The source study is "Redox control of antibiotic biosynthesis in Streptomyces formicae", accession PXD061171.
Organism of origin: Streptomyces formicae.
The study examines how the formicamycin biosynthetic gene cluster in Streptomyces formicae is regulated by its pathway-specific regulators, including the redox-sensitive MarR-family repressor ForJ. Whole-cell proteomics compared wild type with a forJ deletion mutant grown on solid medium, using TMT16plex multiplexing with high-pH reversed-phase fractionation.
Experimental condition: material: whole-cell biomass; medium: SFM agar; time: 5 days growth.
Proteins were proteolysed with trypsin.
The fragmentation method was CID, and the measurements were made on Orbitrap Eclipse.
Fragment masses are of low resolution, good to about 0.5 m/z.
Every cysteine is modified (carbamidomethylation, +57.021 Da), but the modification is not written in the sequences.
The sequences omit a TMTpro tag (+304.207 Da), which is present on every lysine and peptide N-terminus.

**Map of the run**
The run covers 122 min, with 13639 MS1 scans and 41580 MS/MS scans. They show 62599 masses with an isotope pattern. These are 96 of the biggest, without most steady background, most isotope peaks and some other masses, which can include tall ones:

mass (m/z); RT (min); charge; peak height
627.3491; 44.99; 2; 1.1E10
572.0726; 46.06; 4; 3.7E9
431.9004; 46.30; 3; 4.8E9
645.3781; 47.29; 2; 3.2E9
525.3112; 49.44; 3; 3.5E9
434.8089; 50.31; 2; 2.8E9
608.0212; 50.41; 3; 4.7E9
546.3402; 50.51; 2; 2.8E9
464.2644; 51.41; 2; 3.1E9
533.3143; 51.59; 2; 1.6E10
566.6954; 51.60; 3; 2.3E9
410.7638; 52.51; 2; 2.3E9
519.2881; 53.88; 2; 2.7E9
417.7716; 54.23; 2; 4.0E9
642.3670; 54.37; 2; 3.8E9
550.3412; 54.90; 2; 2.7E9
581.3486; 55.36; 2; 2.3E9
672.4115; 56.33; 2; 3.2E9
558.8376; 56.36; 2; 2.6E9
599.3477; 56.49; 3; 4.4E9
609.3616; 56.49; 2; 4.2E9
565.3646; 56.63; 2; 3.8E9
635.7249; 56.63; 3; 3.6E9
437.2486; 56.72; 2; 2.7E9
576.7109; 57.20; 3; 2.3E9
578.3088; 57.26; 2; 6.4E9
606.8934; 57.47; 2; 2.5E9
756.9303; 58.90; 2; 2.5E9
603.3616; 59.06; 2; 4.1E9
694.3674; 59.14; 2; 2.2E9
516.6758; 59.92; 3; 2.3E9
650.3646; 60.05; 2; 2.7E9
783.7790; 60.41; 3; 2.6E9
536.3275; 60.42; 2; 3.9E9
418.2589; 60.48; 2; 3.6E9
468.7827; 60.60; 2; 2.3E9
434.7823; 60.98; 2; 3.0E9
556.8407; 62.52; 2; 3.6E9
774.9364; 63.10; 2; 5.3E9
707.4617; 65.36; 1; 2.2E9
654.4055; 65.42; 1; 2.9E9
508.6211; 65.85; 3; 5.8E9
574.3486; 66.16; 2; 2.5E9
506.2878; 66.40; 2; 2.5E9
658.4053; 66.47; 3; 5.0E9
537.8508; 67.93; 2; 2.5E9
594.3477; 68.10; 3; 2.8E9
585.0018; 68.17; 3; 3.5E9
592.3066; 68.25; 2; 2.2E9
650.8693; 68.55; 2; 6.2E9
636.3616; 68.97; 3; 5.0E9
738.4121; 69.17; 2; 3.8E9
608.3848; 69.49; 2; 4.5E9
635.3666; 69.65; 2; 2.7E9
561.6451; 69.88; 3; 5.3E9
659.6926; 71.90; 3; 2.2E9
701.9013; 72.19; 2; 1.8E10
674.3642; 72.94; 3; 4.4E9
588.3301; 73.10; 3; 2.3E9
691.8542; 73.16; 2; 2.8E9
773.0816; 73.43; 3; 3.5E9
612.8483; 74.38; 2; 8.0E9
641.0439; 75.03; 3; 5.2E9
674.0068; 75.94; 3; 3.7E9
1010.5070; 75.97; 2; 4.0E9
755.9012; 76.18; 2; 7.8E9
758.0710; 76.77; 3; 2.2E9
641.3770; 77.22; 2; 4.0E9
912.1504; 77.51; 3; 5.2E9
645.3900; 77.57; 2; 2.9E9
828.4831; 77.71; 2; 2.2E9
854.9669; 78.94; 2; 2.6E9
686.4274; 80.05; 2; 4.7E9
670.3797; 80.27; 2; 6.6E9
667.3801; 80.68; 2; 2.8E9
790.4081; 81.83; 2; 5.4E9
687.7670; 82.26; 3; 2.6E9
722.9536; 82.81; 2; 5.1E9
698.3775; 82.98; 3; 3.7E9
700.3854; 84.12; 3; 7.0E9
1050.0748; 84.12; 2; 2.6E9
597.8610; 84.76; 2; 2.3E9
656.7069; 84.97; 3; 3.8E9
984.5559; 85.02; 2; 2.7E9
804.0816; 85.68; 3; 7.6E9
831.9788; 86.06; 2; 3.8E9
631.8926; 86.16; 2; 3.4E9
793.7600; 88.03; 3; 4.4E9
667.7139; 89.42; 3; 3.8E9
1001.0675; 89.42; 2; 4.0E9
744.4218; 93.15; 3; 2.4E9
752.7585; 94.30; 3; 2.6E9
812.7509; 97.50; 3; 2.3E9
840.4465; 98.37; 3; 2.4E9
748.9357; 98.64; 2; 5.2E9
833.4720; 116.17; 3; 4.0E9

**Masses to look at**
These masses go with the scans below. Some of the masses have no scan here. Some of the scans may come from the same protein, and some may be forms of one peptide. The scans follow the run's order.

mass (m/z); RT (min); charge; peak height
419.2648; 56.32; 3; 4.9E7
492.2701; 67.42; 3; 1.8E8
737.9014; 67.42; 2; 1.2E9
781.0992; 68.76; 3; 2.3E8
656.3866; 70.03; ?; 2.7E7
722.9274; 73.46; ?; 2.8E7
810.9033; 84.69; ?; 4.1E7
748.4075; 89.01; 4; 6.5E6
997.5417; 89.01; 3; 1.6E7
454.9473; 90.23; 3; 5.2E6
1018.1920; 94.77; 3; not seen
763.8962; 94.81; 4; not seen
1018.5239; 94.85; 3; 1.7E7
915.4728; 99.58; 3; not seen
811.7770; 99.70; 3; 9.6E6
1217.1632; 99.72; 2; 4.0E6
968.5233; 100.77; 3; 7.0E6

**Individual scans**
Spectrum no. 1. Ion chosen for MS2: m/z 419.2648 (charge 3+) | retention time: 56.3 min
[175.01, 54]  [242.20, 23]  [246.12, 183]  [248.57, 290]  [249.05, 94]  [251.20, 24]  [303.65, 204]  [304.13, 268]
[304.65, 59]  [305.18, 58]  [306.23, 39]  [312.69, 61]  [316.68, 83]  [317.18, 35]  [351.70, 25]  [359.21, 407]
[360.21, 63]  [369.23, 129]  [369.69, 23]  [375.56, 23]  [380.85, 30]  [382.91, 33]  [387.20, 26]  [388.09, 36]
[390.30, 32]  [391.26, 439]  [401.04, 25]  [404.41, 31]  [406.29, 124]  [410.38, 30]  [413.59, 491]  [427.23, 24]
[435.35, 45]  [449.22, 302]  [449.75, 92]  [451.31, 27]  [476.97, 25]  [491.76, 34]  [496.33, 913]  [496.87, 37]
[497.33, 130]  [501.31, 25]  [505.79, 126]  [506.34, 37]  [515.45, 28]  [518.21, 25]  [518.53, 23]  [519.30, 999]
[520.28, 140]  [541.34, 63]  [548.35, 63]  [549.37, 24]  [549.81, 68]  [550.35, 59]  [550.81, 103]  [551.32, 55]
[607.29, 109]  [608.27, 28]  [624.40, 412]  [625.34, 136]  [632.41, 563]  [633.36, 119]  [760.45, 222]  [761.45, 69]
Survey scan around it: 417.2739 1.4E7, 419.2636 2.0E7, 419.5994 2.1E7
Possible sequences:
1. TLIQHIAR (prob. 99%)
Protein: HigA protein (Antitoxin to HigB) (KY5_5074c, A0A291QER0)
Ions assigned: 175.01 is y1, 246.12 is y2, 248.57 is y4^2, 312.69 is y5^2, 316.68 is b3^2, 359.21 is y3, 360.21 is y3 M+1, 369.23 is y6^2, 406.29 is b1, 413.59 is prec-18^3, 449.22 is b5^2, 496.33 is y4, 501.31 is b2-18, 505.79 is b6^2, 519.30 is b2, 520.28 is b2 M+1, 541.34 is b7^2, 607.29 is y5-17, 608.27 is y5-17 M+1, 624.40 is y5, 625.34 is y5 M+1, 632.41 is b3, 633.36 is b3 M+1, 760.45 is b4, 761.45 is b4 M+1

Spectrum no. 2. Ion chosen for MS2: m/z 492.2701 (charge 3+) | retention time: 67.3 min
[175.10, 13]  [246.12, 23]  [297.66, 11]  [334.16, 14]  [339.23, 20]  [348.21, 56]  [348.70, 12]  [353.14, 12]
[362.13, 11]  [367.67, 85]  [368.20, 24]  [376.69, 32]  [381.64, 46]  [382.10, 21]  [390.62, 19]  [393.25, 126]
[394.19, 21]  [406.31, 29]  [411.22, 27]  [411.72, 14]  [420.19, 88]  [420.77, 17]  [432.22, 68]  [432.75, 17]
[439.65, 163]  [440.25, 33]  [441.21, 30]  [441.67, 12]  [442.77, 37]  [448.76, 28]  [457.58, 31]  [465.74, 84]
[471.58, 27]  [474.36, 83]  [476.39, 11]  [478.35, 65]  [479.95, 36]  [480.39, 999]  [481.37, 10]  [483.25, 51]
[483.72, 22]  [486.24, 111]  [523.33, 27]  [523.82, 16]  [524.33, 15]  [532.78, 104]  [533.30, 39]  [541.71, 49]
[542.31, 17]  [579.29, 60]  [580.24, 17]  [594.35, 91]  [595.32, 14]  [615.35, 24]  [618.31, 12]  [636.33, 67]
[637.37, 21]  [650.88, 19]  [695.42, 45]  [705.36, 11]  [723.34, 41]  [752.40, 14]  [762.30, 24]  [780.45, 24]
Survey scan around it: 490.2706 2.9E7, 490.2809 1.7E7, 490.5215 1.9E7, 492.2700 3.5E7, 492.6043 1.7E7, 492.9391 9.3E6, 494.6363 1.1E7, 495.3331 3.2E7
Possible sequences:
1. FAATGSGSVFAR (prob. 99%)
Protein: Proteasome subunit beta (prcB, A0A291Q4S4)
Ions assigned: 246.12 is y2, 393.25 is y3, 394.19 is y3 M+1, 420.19 is b6^2, 439.65 is b7-18^2, 448.76 is b7^2, 474.36 is y4-18, 486.24 is prec-18^3, 523.33 is b2, 532.78 is b9-18^2, 579.29 is y5, 580.24 is y5 M+1, 594.35 is b3, 595.32 is b3 M+1, 615.35 is b10^2, 636.33 is y6, 637.37 is y6 M+1, 695.42 is b4, 723.34 is y7, 780.45 is y8

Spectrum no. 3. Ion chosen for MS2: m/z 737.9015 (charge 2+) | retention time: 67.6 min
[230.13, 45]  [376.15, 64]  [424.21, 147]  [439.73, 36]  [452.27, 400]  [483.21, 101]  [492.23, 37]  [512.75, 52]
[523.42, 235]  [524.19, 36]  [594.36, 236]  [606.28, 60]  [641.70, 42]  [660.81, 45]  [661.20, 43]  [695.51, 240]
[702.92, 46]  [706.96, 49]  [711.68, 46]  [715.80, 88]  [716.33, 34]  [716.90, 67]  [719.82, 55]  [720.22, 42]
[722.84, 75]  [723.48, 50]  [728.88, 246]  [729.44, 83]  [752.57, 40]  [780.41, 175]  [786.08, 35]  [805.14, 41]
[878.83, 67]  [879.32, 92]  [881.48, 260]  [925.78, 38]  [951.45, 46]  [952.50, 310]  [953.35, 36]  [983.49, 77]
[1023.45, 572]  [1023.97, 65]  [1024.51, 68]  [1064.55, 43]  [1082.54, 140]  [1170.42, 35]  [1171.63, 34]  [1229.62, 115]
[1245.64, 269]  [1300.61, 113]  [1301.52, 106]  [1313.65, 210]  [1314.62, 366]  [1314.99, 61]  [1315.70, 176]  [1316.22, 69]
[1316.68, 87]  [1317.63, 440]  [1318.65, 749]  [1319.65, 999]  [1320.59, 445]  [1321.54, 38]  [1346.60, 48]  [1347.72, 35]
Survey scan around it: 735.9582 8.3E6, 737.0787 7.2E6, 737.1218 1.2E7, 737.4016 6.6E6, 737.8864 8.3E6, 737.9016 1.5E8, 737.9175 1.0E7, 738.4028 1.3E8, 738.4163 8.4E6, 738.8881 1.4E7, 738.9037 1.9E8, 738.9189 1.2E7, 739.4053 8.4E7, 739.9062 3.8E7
Same neutral mass as scan 2, at another charge and at about the same time. Shared peaks include scan 2's b2, b3, b4, y7 and y8.
Possible sequences:
1. FAATGSGSVFAR (prob. 99%)
Protein: Proteasome subunit beta (prcB, A0A291Q4S4)
Ions assigned: 376.15 is y3-17, 424.21 is a1, 452.27 is b1, 492.23 is y4, 523.42 is b2, 594.36 is b3, 695.51 is b4, 723.48 is y7, 728.88 is prec-18^2, 752.57 is b5, 780.41 is y8, 881.48 is y9, 952.50 is y10, 953.35 is y10 M+1, 983.49 is b8, 1023.45 is y11, 1064.55 is b9-18, 1082.54 is b9, 1229.62 is b10, 1300.61 is b11, 1301.52 is b11 M+1

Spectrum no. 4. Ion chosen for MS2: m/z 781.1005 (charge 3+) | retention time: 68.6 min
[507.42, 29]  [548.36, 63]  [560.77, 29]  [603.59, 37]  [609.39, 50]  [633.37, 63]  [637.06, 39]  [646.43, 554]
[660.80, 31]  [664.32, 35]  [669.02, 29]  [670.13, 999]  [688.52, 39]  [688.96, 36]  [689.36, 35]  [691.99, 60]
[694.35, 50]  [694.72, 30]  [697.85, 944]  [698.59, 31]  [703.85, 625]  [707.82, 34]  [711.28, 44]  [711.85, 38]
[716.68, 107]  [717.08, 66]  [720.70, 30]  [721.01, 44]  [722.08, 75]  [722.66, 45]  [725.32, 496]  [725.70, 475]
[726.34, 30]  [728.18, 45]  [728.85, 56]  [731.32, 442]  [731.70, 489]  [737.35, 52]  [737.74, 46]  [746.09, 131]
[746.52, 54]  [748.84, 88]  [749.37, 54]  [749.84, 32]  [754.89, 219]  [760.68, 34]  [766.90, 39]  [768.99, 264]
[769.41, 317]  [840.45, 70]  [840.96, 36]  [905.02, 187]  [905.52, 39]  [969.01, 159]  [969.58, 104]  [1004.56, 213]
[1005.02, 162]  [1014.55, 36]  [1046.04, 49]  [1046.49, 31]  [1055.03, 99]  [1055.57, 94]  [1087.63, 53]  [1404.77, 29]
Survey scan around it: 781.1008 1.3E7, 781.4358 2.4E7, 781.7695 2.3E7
Possible sequences:
1. KLYHDALTEEQATTL (prob. 99%)
Protein: Proteasome subunit beta (prcB, A0A291Q4S4)
Ions assigned: 646.43 is b11^3, 670.13 is b12^3, 703.85 is b13^3, 716.68 is b7-18^2, 725.32 is b7^2, 746.09 is y13^2, 840.45 is b9^2, 905.02 is b10^2, 969.01 is b11^2, 1004.56 is b12^2, 1055.03 is b13^2

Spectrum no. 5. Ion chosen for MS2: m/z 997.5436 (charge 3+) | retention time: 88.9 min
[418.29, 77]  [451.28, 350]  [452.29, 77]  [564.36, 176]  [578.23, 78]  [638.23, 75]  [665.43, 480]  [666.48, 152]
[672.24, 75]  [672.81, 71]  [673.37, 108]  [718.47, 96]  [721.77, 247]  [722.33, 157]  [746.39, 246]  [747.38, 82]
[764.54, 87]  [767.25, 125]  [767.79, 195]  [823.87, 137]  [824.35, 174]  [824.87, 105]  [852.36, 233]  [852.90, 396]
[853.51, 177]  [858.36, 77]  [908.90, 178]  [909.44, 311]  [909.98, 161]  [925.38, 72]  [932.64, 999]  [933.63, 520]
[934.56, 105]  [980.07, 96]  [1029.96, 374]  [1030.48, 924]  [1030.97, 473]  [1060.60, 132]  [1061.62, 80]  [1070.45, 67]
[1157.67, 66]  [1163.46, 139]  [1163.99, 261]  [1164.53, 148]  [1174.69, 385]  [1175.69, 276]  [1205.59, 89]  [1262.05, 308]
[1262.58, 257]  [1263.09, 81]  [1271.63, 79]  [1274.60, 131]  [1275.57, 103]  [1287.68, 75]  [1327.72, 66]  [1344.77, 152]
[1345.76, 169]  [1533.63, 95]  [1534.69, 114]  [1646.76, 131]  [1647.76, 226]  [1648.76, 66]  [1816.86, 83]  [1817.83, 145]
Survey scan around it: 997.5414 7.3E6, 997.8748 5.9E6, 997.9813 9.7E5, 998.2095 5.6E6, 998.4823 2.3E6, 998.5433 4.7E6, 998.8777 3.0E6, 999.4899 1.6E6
Possible sequences:
1. LCPAPCEAACVLGINQPAVTIK (prob. 99%)
Protein: Glutamate synthase [NADPH] small chain (KY5_2000c, A0A291Q648)
Ions assigned: 418.29 is b1, 451.28 is y1, 452.29 is y1 M+1, 564.36 is y2, 578.23 is b2, 665.43 is y3, 666.48 is y3 M+1, 673.37 is y10^2, 746.39 is b4, 747.38 is b4 M+1, 764.54 is y4, 767.79 is b11^2, 824.35 is b12^2, 852.90 is b13^2, 909.44 is b14^2, 932.64 is y6, 933.63 is y6 M+1, 1030.48 is b16^2, 1060.60 is y7, 1061.62 is y7 M+1, 1157.67 is y8-17, 1163.99 is b19^2, 1174.69 is y8, 1175.69 is y8 M+1, 1205.59 is b20-18^2 or b20-17^2, 1274.60 is b9, 1275.57 is b9 M+1, 1327.72 is y10-17, 1344.77 is y10, 1533.63 is b11, 1534.69 is b11 M+1, 1646.76 is b12, 1816.86 is b14

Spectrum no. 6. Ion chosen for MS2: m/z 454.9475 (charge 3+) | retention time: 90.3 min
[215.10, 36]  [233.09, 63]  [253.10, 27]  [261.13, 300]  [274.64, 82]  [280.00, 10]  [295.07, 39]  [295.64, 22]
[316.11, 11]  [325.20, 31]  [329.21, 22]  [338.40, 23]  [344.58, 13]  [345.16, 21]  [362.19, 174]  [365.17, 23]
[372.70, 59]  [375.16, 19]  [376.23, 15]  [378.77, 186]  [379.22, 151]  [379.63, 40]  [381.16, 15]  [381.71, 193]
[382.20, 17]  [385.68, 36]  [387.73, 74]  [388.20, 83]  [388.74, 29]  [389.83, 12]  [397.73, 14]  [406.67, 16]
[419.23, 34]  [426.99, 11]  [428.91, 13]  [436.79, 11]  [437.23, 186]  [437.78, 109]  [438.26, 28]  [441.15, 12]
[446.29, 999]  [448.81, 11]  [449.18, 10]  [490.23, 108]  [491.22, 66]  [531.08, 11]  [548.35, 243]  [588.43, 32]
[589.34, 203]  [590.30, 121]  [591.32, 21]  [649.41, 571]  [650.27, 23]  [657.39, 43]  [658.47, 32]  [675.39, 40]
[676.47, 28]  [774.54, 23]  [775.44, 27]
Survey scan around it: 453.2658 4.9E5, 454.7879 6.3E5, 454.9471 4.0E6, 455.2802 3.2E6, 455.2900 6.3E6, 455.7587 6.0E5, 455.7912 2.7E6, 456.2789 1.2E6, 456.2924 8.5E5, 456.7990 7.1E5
Possible sequences:
1. IIGSVVDSIR (prob. 80%)
Ions assigned: 378.77 is b5-18^2, 388.20 is y7^2 or b5^2, 437.23 is b6^2, 490.23 is y4, 588.43 is b3, 589.34 is y5, 657.39 is b4-18, 675.39 is b4, 774.54 is b5, 775.44 is y7

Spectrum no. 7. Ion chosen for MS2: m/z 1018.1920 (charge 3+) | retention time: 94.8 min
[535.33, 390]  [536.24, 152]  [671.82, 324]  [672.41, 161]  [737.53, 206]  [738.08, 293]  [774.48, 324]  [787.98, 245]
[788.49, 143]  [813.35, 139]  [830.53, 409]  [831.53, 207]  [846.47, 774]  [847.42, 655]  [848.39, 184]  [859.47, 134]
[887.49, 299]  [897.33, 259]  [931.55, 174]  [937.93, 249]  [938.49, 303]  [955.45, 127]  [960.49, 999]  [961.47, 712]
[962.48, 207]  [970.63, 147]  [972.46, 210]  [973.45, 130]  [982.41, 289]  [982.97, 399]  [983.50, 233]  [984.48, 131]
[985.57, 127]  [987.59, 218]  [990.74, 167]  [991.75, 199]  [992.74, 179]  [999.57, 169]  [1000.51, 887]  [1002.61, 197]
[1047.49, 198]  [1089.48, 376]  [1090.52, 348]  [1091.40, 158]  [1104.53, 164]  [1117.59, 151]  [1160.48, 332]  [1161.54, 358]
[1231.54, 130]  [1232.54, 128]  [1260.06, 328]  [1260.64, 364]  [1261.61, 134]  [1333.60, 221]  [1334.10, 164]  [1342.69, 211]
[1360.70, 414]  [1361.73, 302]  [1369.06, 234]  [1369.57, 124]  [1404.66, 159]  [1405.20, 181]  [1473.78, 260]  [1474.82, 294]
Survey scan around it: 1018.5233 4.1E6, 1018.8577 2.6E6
Possible sequences:
1. ALELVTADGSVLTCSAAENPDVFAAAR (prob. 99%)
Protein: FAD-dependent oxidoreductase (KY5_5986c, A0A291QHP9)
Ions assigned: 535.33 is y5, 536.24 is y5 M+1, 787.98 is b13^2, 830.53 is b5, 831.53 is b5 M+1, 846.47 is y8, 931.55 is b6, 937.93 is b16-18^2, 960.49 is y9, 961.47 is y9 M+1, 982.97 is b17^2, 1002.61 is b7, 1047.49 is b18^2, 1089.48 is y10, 1104.53 is b19^2, 1117.59 is b8, 1160.48 is y11, 1161.54 is y23^2, 1231.54 is y12, 1260.06 is b22^2, 1333.60 is b23^2, 1342.69 is b11-18, 1360.70 is b11, 1361.73 is b11 M+1, 1404.66 is b25^2, 1473.78 is b12, 1474.82 is b12 M+1

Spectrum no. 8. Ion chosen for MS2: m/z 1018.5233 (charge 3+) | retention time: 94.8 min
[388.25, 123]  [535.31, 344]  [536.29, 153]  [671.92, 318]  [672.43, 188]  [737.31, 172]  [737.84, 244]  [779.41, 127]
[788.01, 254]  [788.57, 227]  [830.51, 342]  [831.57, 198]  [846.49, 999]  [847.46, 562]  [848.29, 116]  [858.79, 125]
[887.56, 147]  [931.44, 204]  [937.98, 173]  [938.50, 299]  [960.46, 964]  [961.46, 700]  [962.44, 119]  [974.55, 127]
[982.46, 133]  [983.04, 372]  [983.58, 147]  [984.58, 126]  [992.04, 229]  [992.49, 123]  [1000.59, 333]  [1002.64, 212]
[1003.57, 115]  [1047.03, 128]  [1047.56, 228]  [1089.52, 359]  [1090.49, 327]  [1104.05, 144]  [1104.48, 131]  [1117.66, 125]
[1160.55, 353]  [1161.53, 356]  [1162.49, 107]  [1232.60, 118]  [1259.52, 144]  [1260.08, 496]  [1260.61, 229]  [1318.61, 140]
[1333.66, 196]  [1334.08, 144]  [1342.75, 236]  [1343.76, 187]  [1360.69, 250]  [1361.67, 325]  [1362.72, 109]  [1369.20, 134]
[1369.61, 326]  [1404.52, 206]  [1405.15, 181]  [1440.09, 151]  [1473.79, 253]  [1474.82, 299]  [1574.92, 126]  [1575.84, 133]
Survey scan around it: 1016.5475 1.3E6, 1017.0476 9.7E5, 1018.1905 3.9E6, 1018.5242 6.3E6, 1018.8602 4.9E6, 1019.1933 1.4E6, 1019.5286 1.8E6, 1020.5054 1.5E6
Possible sequences:
1. ALELVTADGSVLTCSAAENPDVFAAAR picked at isotope +1 (prob. 60%)
2. ALELVTADGSVLTCSAAEN[Deamidated]PDVFAAAR (prob. 40%)
Protein: FAD-dependent oxidoreductase (KY5_5986c, A0A291QHP9)
Ions assigned, assuming the first: 388.25 is y4, 535.31 is y5, 536.29 is y5 M+1, 788.01 is b13^2, 830.51 is b5, 831.57 is b5 M+1, 846.49 is y8, 847.46 is y8 M+1, 887.56 is y17-18^2, 937.98 is b16-18^2, 960.46 is y9, 961.46 is y9 M+1, 982.46 is b17^2, 1002.64 is b7, 1003.57 is b7 M+1, 1047.03 is b18^2, 1089.52 is y10, 1104.05 is b19^2, 1117.66 is b8, 1160.55 is y11, 1161.53 is y23^2, 1260.08 is b22^2, 1318.61 is y13, 1333.66 is b23^2, 1342.75 is b11-18, 1343.76 is b11-18 M+1, 1360.69 is b11, 1404.52 is b25^2, 1473.79 is b12, 1574.92 is b13, 1575.84 is b13 M+1

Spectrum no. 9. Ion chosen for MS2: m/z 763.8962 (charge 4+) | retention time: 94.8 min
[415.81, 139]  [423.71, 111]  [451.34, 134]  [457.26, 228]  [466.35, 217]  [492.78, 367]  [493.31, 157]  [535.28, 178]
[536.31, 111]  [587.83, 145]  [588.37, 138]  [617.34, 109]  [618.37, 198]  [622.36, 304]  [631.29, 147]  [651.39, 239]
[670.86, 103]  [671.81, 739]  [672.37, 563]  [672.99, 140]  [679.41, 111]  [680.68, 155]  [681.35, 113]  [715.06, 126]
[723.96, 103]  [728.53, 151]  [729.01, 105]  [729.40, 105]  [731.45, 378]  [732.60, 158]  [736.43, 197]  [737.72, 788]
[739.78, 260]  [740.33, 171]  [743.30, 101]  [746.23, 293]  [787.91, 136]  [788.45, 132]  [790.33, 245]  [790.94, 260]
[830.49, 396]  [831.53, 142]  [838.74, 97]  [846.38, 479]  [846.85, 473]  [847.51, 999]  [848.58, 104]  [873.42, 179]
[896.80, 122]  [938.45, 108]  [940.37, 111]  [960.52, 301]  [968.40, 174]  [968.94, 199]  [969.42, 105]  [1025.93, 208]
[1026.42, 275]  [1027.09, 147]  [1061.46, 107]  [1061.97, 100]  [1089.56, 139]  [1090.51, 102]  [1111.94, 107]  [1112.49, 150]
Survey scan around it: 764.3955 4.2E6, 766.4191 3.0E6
The same neutral mass as scan 7, at another charge and at about the same time. The peaks in common include scan 7's b5, b13^2, y5, y8, y9 and y10.
Possible sequences:
1. ALELVTADGSVLTCSAAENPDVFAAAR (prob. 99%)
Protein: FAD-dependent oxidoreductase (KY5_5986c, A0A291QHP9)
Ions assigned: 535.28 is y5, 617.34 is y6-17, 618.37 is b3, 731.45 is b4, 732.60 is b4 M+1, 739.78 is y14^2, 787.91 is b13^2, 790.33 is y15^2, 830.49 is b5, 831.53 is b5 M+1, 846.38 is y8, 846.85 is y16^2, 960.52 is y9, 968.94 is y19^2, 1026.42 is y20^2, 1061.46 is y21^2, 1089.56 is y10, 1090.51 is y10 M+1, 1112.49 is y22^2

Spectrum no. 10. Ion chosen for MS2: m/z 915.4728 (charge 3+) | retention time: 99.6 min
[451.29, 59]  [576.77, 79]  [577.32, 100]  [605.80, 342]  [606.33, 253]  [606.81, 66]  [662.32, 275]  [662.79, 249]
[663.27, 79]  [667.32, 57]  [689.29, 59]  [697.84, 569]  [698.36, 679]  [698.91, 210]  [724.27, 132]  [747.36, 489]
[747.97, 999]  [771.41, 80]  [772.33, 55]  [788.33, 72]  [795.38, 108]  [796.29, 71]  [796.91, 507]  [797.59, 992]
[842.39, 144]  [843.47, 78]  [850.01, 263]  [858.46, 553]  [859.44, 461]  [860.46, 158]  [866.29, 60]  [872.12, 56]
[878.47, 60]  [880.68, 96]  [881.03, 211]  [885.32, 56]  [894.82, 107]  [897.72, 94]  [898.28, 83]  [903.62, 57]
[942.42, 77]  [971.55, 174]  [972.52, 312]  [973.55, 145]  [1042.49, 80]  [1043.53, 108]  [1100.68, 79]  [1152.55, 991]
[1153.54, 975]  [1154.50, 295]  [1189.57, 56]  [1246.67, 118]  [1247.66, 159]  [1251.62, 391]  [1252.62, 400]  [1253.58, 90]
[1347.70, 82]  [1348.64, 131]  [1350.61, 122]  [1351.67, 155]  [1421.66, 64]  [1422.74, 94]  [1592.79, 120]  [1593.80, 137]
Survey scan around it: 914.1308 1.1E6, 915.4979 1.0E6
Possible sequences:
1. SNLGM[Oxidation]AMQGLAVVPLFAGYDVDR (prob. 50%)
2. SNLGMAM[Oxidation]QGLAVVPLFAGYDVDR (prob. 50%)
Protein: Proteasome subunit beta (prcB, A0A291Q4S4)
Ions assigned, assuming the first: 576.77 is y10^2, 605.80 is b9^2, 662.32 is b10^2, 667.32 is y5, 698.36 is b11^2, 724.27 is y6, 747.36 is b12^2, 795.38 is y7, 796.29 is y7 M+1, 796.91 is b13^2 or y15^2, 942.42 is y8, 1152.55 is y10, 1251.62 is y11, 1350.61 is y12, 1421.66 is y13, 1592.79 is b13, 1593.80 is b13 M+1

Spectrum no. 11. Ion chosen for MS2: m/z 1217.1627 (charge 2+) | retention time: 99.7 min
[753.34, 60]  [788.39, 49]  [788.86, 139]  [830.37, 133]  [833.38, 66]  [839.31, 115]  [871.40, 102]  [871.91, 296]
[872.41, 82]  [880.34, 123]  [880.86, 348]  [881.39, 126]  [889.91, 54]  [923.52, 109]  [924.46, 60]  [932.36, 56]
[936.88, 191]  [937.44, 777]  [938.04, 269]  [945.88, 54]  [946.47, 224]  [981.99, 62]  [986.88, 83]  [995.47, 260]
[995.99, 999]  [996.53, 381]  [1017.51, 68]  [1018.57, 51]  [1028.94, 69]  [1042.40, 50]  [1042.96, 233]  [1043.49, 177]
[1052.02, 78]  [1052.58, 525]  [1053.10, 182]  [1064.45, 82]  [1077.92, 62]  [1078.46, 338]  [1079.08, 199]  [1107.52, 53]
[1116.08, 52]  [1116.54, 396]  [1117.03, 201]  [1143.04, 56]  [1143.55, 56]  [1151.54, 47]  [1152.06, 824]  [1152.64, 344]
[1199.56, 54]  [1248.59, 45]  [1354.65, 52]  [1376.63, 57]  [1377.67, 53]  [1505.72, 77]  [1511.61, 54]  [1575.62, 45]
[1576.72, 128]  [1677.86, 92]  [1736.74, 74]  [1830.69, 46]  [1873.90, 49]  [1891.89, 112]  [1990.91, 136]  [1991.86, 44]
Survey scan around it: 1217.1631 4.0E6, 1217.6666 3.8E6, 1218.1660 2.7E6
Possible sequences:
1. LYHDALTEEQATTLVIQAL (prob. 99%)
Protein: Proteasome subunit beta (prcB, A0A291Q4S4)
Ions assigned: 833.38 is b4, 995.99 is b15^2, 1017.51 is b6, 1018.57 is b6 M+1, 1116.54 is b17^2, 1152.06 is b18^2, 1376.63 is b9, 1377.67 is b9 M+1, 1575.62 is b11, 1873.90 is b14-17

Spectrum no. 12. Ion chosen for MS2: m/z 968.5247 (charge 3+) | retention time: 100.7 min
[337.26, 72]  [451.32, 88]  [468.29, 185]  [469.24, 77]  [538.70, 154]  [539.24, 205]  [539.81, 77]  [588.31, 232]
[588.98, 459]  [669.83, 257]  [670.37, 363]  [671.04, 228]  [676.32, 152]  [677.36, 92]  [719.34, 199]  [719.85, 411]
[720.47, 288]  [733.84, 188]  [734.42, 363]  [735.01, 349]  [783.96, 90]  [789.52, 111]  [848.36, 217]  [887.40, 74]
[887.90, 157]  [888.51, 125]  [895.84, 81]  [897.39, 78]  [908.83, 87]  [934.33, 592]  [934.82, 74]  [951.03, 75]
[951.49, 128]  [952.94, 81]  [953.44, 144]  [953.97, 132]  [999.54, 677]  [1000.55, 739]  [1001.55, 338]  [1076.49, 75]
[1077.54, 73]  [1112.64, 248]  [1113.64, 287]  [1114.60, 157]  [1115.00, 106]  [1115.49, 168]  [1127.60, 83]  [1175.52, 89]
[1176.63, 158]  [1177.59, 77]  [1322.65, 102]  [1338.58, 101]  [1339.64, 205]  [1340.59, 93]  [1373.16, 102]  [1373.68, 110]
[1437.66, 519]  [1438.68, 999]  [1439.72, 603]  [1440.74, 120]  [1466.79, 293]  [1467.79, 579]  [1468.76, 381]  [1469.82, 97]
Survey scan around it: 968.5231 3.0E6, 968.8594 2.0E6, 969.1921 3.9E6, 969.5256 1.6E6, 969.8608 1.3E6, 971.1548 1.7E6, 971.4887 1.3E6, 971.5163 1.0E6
Possible sequences:
1. VQDWNEVYVPGSLLPIISQQASR (prob. 90%)
Protein: Glutamate synthase [NADPH] small chain (KY5_2000c, A0A291Q648)
Ions assigned: 538.70 is b6^2, 588.31 is b7^2, 669.83 is b8^2, 676.32 is y6, 719.34 is b9^2, 734.42 is y14^2, 789.52 is y7, 887.40 is b13-18^2, 953.44 is b14^2, 999.54 is y9, 1076.49 is b6, 1112.64 is y10, 1115.00 is b17^2, 1175.52 is b7, 1338.58 is b8, 1437.66 is b9, 1466.79 is y14

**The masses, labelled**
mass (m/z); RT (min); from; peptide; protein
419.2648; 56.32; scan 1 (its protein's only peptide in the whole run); TLIQHIAR; HigA protein (Antitoxin to HigB) (A0A291QER0) (rests on one peptide)
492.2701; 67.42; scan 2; FAATGSGSVFAR; prcB
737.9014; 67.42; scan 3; FAATGSGSVFAR; prcB
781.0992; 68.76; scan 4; KLYHDALTEEQATTL; prcB
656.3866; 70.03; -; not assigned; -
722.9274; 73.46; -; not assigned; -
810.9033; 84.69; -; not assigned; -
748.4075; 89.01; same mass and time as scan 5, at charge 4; LCPAPCEAACVLGINQPAVTIK; Glutamate synthase [NADPH] small chain (A0A291Q648)
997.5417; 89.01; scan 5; LCPAPCEAACVLGINQPAVTIK; Glutamate synthase [NADPH] small chain (A0A291Q648)
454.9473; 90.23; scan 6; IIGSVVDSIR (uncertain); -
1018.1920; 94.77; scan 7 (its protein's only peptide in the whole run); ALELVTADGSVLTCSAAENPDVFAAAR; FAD-dependent oxidoreductase (A0A291QHP9) (rests on one peptide)
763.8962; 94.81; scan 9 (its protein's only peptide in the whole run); ALELVTADGSVLTCSAAENPDVFAAAR; FAD-dependent oxidoreductase (A0A291QHP9) (rests on one peptide)
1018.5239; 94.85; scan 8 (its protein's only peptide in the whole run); ALELVTADGSVLTCSAAENPDVFAAAR picked at isotope +1 (uncertain); FAD-dependent oxidoreductase (A0A291QHP9) (rests on one peptide)
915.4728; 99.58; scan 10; SNLGM[Oxidation]AMQGLAVVPLFAGYDVDR (site uncertain); prcB
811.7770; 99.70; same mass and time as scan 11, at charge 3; LYHDALTEEQATTLVIQAL; prcB
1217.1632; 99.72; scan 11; LYHDALTEEQATTLVIQAL; prcB
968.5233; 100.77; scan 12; VQDWNEVYVPGSLLPIISQQASR; Glutamate synthase [NADPH] small chain (A0A291Q648)

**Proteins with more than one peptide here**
- Scans 2, 3, 4, 10 and 11: 4 peptides of Proteasome subunit beta (prcB, A0A291Q4S4). These scans cover residues 119-141, 161-172 and 177-196 of its 258 residues.
- Scans 5 and 12: 2 peptides of Glutamate synthase [NADPH] small chain (KY5_2000c, A0A291Q648). These scans cover residues 24-46 and 97-118 of its 486 residues.